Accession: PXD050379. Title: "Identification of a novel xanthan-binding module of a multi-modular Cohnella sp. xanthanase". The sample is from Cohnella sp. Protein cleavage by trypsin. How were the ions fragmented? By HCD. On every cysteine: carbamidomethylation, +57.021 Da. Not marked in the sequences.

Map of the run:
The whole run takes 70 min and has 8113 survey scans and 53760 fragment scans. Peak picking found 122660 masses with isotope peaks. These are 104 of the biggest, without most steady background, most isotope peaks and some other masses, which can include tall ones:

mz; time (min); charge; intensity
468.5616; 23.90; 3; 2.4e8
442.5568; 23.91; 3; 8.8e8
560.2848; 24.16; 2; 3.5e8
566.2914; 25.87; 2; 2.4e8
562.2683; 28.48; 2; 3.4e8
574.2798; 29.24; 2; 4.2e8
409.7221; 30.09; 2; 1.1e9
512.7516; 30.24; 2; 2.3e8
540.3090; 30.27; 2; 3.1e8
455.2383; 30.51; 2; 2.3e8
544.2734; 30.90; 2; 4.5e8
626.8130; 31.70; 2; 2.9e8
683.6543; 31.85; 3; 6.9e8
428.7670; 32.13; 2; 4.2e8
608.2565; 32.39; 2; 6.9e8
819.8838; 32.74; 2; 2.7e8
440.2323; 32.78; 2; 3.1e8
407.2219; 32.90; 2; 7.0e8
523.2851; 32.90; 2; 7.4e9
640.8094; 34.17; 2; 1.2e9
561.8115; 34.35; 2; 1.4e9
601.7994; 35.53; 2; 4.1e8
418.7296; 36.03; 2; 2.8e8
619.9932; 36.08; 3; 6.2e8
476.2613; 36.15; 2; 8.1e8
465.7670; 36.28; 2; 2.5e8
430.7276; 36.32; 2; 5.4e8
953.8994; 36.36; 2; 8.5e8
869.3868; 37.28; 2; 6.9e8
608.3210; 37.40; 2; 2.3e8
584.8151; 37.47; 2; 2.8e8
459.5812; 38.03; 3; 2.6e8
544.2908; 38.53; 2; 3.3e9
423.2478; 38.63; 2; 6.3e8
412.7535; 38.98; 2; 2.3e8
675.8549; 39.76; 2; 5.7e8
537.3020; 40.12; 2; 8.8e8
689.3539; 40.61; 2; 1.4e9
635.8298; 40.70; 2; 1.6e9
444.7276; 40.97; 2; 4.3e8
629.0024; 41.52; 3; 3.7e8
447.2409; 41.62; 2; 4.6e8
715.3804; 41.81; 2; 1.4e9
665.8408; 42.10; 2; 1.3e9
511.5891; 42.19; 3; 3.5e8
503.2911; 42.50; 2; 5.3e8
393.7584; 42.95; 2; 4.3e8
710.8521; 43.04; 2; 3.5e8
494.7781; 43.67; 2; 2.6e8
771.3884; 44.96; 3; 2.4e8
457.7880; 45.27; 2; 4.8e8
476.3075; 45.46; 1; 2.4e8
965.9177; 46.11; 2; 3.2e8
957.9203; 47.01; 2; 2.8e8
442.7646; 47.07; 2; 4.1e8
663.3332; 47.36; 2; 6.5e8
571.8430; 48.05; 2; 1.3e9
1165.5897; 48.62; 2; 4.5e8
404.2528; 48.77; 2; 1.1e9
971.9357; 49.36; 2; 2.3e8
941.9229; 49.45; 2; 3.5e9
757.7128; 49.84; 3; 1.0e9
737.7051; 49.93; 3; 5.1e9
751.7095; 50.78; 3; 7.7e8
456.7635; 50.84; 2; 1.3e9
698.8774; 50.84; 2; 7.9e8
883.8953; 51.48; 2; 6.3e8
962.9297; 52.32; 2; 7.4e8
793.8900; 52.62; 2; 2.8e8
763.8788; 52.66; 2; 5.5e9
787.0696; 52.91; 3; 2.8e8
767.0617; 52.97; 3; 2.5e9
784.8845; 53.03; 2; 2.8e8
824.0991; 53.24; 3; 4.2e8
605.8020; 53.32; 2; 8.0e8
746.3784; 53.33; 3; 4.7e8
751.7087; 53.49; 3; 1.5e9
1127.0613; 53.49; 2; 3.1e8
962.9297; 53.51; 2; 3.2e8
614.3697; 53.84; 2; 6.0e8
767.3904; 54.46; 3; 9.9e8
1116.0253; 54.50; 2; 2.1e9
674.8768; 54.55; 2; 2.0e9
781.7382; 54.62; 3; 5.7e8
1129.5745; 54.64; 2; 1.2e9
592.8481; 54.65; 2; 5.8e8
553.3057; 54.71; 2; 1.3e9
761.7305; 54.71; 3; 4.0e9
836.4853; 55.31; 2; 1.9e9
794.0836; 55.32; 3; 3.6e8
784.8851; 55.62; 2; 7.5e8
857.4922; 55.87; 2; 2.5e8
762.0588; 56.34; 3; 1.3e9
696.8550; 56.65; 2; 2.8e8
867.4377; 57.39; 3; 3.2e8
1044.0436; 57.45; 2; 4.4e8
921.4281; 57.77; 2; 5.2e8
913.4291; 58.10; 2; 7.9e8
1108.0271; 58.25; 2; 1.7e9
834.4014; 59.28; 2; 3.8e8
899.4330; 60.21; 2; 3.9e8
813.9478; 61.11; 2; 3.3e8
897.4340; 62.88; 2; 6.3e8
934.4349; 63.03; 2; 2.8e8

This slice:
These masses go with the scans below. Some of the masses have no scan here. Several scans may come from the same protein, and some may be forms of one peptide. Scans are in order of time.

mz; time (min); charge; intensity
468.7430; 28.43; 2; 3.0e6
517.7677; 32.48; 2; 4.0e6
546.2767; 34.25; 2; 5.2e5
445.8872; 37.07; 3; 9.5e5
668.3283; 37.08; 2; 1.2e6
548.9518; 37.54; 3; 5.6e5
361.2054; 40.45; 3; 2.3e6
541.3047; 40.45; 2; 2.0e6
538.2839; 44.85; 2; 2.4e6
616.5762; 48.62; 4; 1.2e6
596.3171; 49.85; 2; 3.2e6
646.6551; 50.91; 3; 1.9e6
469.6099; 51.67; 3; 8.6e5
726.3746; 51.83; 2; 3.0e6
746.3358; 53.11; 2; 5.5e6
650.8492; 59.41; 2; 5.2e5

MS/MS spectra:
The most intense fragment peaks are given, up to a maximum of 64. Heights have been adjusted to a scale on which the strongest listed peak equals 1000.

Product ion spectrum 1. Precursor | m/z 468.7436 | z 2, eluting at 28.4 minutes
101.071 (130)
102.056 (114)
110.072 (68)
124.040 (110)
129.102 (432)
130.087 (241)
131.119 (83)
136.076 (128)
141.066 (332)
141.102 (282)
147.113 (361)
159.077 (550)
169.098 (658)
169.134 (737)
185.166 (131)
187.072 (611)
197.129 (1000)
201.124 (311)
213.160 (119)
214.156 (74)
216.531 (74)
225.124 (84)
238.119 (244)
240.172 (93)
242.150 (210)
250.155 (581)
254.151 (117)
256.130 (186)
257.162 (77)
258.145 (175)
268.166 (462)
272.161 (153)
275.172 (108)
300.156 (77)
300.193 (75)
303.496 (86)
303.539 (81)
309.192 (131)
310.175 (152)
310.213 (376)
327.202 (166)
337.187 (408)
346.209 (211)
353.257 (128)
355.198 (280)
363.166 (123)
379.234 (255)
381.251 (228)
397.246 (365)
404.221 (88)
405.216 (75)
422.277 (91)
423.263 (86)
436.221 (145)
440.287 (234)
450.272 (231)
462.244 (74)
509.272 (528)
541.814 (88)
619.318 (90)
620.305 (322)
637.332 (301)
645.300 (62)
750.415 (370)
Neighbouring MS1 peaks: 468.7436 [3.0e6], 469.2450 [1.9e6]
Call: GELQYAQK [0.99]
Assignments: b2 187.07 | a2 159.08 | y4 509.27 | y1-H2O 129.10 | y6 750.42 | y1 147.11 | y5-NH3 620.31 | y5 637.33 | y1-NH3 130.09 | y3 346.21 | y2-NH3 258.15 | a3 272.16 | imm(Q) 101.07 | imm(Y) 136.08 | internal QYA 363.17 | imm(E) 102.06 | y2 275.17 | b3 300.16 | y2-H2O 257.16 | internal LQY 405.22

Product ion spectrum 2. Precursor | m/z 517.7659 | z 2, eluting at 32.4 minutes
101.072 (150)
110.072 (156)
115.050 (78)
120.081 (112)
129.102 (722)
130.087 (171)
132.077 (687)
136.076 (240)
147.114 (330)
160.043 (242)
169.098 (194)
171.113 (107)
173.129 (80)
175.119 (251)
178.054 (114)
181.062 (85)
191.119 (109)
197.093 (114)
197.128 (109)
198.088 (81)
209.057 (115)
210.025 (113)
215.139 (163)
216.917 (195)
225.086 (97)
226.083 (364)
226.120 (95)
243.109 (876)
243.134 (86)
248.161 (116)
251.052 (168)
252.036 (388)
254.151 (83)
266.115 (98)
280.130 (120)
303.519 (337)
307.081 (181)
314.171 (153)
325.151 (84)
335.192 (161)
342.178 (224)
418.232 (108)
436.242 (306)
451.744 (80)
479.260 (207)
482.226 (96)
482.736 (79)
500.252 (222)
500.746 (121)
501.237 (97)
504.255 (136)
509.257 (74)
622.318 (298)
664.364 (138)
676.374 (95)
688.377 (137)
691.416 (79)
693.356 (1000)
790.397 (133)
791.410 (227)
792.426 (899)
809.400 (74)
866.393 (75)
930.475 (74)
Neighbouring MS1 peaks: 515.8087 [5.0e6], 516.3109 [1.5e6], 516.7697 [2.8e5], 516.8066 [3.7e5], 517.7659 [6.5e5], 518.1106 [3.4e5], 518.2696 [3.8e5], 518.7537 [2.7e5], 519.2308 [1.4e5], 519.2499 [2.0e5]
Call: NQVAWTSTK [0.99]
Assignments: y6 693.36 | y7 792.43 | b2 243.11 | y1-H2O 129.10 | b2-NH3 226.08 | y1 147.11 | y4 436.24 | y5 622.32 | b3 342.18 | y1-NH3 130.09 | y3 335.19 | imm(Q) 101.07 | y2 248.16 | y4-H2O 418.23 | b3-NH3 325.15 | y8-H2O 2+ 451.74 | precursor-NH3 2+ 509.26

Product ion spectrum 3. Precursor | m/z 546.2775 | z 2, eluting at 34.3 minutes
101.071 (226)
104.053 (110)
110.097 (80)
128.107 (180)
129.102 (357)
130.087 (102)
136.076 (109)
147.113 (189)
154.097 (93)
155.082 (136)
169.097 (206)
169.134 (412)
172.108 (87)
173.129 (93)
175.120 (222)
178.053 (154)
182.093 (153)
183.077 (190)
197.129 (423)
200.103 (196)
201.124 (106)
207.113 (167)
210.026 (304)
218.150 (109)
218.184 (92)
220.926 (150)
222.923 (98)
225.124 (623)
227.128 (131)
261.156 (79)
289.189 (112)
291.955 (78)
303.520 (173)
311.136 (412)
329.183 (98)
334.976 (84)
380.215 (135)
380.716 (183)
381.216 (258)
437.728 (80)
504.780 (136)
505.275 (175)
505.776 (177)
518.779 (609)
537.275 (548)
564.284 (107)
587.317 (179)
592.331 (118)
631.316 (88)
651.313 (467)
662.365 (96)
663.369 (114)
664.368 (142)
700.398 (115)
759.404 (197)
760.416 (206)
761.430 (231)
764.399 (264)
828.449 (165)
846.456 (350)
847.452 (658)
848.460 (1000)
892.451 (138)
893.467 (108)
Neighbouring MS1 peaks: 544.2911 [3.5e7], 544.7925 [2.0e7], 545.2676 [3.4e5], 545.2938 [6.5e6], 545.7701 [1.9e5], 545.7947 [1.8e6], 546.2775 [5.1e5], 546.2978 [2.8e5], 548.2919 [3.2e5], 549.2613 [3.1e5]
Call: QAQLSEM[Oxidation]LR [0.90]
Assignments: precursor-H2O 2+ 537.28 | y5 651.31 | b3-NH3 311.14 | y6 764.40 | a1 101.07 | y1 175.12 | b2 200.10 | b2-NH3 183.08 | y5-CH4SO 587.32 | b2-H2O 182.09 | y7 892.45 | y6-CH4SO 700.40 | imm(M) 104.05 | y4 564.28 | internal QLS 329.18 | a2 172.11 | y7-H2O 2+ 437.73

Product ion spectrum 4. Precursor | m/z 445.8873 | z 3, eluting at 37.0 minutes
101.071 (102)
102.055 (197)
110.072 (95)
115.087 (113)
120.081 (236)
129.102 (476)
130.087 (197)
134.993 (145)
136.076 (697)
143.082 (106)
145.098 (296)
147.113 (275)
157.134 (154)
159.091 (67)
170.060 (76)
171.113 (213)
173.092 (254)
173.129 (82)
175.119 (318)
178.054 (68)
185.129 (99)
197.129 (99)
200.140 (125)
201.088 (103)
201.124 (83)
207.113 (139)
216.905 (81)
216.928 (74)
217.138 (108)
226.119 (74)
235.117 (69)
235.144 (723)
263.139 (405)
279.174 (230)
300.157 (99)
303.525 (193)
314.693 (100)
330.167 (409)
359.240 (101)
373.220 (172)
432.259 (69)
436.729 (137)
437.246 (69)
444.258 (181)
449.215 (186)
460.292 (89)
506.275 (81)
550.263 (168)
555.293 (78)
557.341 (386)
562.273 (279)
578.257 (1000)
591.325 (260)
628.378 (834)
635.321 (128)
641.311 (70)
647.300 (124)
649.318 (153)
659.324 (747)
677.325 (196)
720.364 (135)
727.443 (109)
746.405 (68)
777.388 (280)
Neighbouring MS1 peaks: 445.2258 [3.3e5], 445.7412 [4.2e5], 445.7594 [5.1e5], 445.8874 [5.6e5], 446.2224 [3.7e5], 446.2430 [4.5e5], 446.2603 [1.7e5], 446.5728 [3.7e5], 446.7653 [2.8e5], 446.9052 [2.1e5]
Call: RYEEVPSNWR [0.98]
Assignments: b4 578.26 | y5 659.32 | imm(Y) 136.08 | y5 2+ 330.17 | y1 175.12 | y4 562.27 | imm(E) 102.06 | b5 677.33 | b3 449.22 | a4 550.26 | y5-H2O 641.31 | imm(W) 159.09

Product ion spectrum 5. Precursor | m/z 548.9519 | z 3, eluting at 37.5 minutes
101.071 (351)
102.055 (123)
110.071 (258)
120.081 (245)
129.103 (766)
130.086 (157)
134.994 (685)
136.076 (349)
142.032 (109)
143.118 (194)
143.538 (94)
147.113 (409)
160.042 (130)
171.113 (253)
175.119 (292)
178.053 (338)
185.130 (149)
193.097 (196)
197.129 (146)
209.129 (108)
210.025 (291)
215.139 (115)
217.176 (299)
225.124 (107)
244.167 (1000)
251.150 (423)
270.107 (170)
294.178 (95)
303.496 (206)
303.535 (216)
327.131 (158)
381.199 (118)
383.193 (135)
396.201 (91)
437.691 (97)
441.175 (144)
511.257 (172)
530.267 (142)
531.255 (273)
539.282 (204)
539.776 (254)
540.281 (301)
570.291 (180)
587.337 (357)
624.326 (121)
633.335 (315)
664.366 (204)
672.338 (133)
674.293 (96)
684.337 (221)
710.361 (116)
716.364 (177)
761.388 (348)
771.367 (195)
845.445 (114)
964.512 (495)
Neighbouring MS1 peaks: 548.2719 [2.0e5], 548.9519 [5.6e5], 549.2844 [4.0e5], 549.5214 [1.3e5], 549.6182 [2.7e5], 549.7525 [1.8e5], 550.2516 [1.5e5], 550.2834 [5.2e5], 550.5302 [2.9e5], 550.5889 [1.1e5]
Call: LHPDGIQLSNGPGDPK [0.99]
Assignments: y2 244.17 | y1-H2O 129.10 | b2 251.15 | y1 147.11 | imm(Q) 101.07 | b7 761.39 | b6 633.34 | imm(H) 110.07 | y7 684.34 | y8 771.37 | y6 570.29 | y15 3+ 511.26 | internal PDG 270.11 | internal GPGD 327.13 | y1-NH3 130.09 | internal PDGI 383.19 | b7 2+ 381.20

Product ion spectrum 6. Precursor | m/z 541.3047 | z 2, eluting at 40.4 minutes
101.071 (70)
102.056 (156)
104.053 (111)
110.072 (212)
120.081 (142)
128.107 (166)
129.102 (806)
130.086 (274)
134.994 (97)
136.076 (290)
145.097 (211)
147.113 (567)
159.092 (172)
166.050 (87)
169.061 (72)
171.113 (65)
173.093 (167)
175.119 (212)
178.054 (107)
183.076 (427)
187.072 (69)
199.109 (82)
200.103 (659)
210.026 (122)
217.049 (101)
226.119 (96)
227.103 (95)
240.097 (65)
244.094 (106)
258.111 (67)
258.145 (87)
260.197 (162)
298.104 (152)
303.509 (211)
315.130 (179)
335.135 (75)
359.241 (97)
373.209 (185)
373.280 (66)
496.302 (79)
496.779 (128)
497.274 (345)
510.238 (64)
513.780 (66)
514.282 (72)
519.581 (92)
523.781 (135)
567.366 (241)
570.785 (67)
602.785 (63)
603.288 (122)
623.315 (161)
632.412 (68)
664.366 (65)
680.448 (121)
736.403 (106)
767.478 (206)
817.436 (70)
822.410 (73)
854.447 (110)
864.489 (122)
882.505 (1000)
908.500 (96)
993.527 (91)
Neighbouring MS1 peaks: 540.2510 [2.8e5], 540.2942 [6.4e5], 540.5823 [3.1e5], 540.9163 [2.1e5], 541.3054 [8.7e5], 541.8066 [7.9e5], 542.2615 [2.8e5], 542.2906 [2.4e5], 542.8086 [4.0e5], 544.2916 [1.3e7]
Call: AQDSLGHLLK [0.99]
Assignments: y8 882.51 | y1-H2O 129.10 | b2 200.10 | y1 147.11 | b2-NH3 183.08 | y9-NH3 2+ 497.27 | y1-NH3 130.09 | y5 567.37 | imm(H) 110.07 | y7 767.48 | b3 315.13 | y2 260.20 | b3-NH3 298.10 | y9-H2O 2+ 496.78 | y8-H2O 864.49 | y6 680.45 | internal QD 244.09 | internal SLG 258.15 | b8 822.41 | imm(Q) 101.07 | y3 373.28 | internal LG 171.11

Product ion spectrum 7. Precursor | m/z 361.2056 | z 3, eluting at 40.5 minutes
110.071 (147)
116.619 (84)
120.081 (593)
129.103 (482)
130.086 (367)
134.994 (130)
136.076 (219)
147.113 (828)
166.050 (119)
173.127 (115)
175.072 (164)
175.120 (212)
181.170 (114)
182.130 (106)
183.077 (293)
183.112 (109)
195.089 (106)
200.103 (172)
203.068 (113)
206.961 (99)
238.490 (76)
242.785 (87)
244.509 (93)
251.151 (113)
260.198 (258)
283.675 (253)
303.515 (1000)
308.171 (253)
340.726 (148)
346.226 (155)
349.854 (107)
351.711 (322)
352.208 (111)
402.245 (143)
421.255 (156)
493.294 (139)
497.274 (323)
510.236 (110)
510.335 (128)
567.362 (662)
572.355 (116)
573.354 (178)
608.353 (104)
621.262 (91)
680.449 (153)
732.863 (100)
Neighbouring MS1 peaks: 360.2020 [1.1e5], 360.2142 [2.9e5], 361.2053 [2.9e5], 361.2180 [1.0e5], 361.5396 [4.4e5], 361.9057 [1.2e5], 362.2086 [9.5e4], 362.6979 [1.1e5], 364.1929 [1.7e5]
The same neutral mass as scan 6, at another charge and at about the same time. Recurring here: scan 6's b2, y1, y2, y5 and y6.
Call: AQDSLGHLLK [0.99]
Assignments: y1 147.11 | y5 567.36 | y1-H2O 129.10 | y1-NH3 130.09 | y9-NH3 2+ 497.27 | b2-NH3 183.08 | y2 260.20 | internal LGH 308.17 | b2 200.10 | internal LGHL 421.26 | y6 680.45 | y6 2+ 340.73 | imm(H) 110.07 | y4 510.34

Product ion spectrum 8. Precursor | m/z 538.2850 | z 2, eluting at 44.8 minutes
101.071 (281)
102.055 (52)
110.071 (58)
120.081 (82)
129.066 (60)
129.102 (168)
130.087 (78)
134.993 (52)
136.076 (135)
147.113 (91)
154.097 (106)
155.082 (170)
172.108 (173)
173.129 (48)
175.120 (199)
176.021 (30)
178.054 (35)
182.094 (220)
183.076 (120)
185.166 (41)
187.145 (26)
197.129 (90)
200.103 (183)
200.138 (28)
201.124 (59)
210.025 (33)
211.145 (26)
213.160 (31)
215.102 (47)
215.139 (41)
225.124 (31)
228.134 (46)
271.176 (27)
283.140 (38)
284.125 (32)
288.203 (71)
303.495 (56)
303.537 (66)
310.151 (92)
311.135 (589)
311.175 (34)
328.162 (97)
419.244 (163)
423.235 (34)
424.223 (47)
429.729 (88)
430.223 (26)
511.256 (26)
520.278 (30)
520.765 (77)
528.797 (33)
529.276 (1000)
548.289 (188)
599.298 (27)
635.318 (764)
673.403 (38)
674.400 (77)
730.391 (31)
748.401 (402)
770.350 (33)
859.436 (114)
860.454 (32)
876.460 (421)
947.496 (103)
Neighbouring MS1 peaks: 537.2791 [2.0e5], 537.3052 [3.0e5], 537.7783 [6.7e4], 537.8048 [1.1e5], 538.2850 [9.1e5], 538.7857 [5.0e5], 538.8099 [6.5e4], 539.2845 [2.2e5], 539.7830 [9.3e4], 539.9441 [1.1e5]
Relative to scan 3, this peptide measures about 15.99 Da lighter. Shared peaks include that scan's b2 and y1. Shifted by that mass: that scan's y4 to 548.29, y5 to 635.32, y6 to 748.40, y7 to 876.46.
Call: QAQLSEMLR [0.99]
Assignments: precursor-H2O 2+ 529.28 | y5 635.32 | b3-NH3 311.14 | y7 876.46 | y6 748.40 | a1 101.07 | b2-H2O 182.09 | y1 175.12 | y4 548.29 | b2 200.10 | a2 172.11 | y3 419.24 | b2-NH3 183.08 | y7-NH3 859.44 | y8 947.50 | b3 328.16 | b3-H2O 310.15 | y7-H2O 2+ 429.73 | y2 288.20 | internal LS 201.12 | imm(E) 102.06 | internal LS-CO 173.13 | b4-NH3 424.22 | b4-H2O 423.24 | b7-H2O 770.35 | y6-H2O 730.39 | y2-NH3 271.18 | b5-NH3 511.26 | y7-NH3 2+ 430.22

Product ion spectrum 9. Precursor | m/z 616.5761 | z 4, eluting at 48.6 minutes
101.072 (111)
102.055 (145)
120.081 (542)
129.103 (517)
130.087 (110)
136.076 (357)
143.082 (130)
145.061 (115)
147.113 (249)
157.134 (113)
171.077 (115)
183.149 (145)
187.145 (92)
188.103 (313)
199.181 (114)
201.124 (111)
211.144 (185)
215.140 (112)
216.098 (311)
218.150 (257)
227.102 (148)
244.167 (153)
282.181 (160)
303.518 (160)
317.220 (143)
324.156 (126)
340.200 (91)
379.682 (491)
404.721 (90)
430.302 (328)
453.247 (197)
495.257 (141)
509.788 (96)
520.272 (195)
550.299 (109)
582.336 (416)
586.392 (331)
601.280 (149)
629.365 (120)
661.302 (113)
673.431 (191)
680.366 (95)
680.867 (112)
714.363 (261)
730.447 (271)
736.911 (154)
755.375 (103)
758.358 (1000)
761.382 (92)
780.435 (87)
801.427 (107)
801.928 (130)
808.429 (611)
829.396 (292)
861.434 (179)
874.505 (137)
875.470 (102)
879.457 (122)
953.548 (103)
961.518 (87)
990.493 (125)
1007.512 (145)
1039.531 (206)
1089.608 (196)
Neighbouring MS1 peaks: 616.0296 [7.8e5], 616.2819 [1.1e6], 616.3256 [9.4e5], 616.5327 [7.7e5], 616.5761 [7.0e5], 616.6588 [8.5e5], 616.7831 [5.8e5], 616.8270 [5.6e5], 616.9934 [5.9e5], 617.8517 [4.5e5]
Call: KVEDELFELYKDPNLQEKPK isolated at M+1 [0.90]
Assignments: imm(F) 120.08 | y1-H2O 129.10 | imm(Y) 136.08 | b6 714.36 | y1 147.11 | internal PNLQ 453.25 | b2-NH3 211.14 | b7 861.43 | y12 2+ 736.91 | y2 244.17 | b5 601.28 | imm(E) 102.06 | y13 2+ iso1 801.93 | b8 990.49 | y5 629.37 | y11 2+ iso1 680.87 | imm(Q) 101.07 | y1-NH3 130.09 | y13 2+ 801.43 | b12 2+ 755.38 | y8 953.55 | y11 2+ 680.37

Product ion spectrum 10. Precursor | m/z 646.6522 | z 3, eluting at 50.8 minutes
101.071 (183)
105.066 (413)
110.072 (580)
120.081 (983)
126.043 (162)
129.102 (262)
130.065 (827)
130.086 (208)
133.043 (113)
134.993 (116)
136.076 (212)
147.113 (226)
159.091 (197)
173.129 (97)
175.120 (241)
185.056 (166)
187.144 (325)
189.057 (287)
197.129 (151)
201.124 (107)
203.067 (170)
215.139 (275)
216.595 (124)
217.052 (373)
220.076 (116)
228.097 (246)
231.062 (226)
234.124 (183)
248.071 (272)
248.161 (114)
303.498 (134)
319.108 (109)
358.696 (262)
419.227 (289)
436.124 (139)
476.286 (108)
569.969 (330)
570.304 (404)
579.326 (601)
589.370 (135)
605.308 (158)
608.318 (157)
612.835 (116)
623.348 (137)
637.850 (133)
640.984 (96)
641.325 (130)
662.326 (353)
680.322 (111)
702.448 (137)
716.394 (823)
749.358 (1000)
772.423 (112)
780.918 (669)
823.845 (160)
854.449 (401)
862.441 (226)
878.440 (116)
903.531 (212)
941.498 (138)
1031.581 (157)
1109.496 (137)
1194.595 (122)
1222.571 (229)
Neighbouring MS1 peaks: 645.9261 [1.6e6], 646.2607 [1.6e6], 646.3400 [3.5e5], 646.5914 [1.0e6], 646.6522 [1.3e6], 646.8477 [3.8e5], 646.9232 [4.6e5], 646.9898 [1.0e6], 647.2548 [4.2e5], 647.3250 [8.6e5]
Call: DDFESVRP[Oxidation]FIHGFVTR [0.40] or something unlisted [0.60]
Assignments: imm(F) 120.08 | y13 2+ 780.92 | y5 579.33 | imm(H) 110.07 | y14 3+ iso1 570.30 | y14 2+ 854.45 | y14 3+ 569.97 | y6 2+ 358.70 | y1 175.12 | b10 1222.57 | b2 231.06 | a2 203.07 | y15 3+ 608.32 | y10 2+ 623.35 | b9 1109.50 | b11 2+ 680.32 | precursor-NH3 3+ 640.98

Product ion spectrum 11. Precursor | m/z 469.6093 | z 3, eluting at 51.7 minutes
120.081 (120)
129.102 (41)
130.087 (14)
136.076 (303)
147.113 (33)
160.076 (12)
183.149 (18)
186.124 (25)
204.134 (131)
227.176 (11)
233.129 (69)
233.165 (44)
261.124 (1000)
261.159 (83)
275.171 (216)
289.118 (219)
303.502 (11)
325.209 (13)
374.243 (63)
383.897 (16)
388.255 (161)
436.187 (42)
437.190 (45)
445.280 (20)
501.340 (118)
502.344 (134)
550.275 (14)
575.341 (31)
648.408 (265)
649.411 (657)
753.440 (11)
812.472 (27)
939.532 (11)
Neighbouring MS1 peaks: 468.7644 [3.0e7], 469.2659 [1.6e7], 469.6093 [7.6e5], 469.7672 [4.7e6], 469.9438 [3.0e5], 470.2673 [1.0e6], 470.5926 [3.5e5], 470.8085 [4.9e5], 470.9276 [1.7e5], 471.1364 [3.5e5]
Call: SGLPISVHLTLNR [0.90]
Assignments: y10 2+ 575.34 | y10 3+ 383.90 | y6 753.44 | y8 939.53

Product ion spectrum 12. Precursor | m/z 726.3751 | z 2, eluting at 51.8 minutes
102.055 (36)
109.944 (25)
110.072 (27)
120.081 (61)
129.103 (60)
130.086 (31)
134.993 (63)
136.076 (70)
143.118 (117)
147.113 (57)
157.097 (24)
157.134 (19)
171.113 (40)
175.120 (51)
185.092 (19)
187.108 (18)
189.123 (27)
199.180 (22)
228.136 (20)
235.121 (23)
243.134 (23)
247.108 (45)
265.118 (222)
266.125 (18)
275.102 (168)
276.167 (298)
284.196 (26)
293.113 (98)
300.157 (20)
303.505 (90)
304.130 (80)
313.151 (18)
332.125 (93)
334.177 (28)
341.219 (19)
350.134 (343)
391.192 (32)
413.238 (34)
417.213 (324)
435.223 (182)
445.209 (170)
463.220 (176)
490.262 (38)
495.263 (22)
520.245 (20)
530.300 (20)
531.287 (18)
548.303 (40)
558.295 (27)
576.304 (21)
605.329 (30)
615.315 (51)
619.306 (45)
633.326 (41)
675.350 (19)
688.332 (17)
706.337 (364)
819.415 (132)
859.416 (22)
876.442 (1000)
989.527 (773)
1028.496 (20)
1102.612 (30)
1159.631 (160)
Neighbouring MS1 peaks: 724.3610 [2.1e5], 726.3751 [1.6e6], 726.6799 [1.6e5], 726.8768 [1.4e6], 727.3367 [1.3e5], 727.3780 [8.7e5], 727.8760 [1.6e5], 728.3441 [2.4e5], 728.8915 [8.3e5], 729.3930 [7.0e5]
Call: EYGIIGISEVDTR [0.99]
Assignments: y8 876.44 | y9 989.53 | y6 706.34 | b3 350.13 | y2 276.17 | a2 265.12 | a4 435.22 | b4 463.22 | b4-H2O 445.21 | b2-H2O 275.10 | y11 1159.63 | y7 819.42 | internal GI-CO 143.12 | b2 293.11 | b3-H2O 332.13 | imm(Y) 136.08 | y1 175.12 | b6-H2O 615.32 | y5 619.31 | b6 633.33 | internal GI 171.11 | y4 490.26 | a1 102.06 | y3 391.19 | y10 1102.61 | a6 605.33 | internal YGI 334.18 | b5-H2O 558.30 | internal GII 284.20 | y8-NH3 859.42 | y9 2+ 495.26 | b5 576.30 | internal GIIG 341.22 | y6-H2O 688.33

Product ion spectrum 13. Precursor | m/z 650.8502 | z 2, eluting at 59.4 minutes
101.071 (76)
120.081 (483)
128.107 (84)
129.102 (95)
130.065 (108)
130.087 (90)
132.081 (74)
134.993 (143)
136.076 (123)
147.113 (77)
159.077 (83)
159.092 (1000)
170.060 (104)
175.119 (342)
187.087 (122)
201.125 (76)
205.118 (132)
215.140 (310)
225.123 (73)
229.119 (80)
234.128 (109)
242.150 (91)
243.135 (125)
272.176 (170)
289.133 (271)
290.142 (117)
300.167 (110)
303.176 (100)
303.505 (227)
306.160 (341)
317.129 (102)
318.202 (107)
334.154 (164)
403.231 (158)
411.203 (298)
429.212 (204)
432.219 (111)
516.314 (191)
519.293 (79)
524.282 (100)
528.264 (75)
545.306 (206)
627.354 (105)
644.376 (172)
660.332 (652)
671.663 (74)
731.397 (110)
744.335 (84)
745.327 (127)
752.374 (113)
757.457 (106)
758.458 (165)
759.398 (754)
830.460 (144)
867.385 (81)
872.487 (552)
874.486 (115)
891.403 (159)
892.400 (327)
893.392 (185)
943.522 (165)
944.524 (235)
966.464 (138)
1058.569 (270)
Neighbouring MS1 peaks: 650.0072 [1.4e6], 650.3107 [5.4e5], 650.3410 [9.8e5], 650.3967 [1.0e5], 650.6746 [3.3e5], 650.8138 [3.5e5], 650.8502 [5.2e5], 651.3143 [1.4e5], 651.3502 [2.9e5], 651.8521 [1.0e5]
Call: ELWLVDIEAGR [0.99]
Assignments: imm(W) 159.09 | y7 759.40 | y6 660.33 | y8 872.49 | y1 175.12 | a2 215.14 | b3-H2O 411.20 | y9 1058.57 | y5 545.31 | b3 429.21 | b2 243.14 | y4 432.22 | y3 303.18 | b4-H2O 524.28 | internal DI 229.12 | internal DI-CO 201.13 | b2-H2O 225.12

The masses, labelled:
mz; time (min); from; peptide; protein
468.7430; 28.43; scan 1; GELQYAQK; carA
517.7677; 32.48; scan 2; NQVAWTSTK; carA
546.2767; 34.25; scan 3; QAQLSEM[Oxidation]LR; carA
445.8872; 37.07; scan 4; RYEEVPSNWR; carA
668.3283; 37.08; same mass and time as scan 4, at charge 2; RYEEVPSNWR; carA
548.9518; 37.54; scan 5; LHPDGIQLSNGPGDPK; carA
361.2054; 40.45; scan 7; AQDSLGHLLK; carA
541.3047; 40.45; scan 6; AQDSLGHLLK; carA
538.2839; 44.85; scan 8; QAQLSEMLR; carA
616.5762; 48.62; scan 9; KVEDELFELYKDPNLQEKPK isolated at M+1; 6-phospho-beta-glucosidase (A0ABT6TTD1)
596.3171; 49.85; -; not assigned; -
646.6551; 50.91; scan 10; DDFESVRP[Oxidation]FIHGFVTR (only a guess); carA, if the peptide is right
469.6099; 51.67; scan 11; SGLPISVHLTLNR; 6-phospho-beta-glucosidase (A0ABT6TTD1)
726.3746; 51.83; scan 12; EYGIIGISEVDTR; carA
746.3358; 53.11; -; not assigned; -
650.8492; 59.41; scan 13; ELWLVDIEAGR; 6-phospho-beta-glucosidase (A0ABT6TTD1)

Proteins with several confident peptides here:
- Scans 1, 2, 3, 4, 5, 6, 7, 8 and 12: 7 peptides of Carbamoyl phosphate synthase small chain (carA, A0ABT6TI76, Cohnella hashimotonis). These scans cover residues 82-114, 152-160, 209-224 and 365-381 of its 381 residues. Scan 10 may belong here too.
- Scans 9, 11 and 13: 3 peptides of 6-phospho-beta-glucosidase (KB449_34555, A0ABT6TTD1, Cohnella hashimotonis). These scans cover residues 35-45, 62-74 and 281-300 of its 432 residues.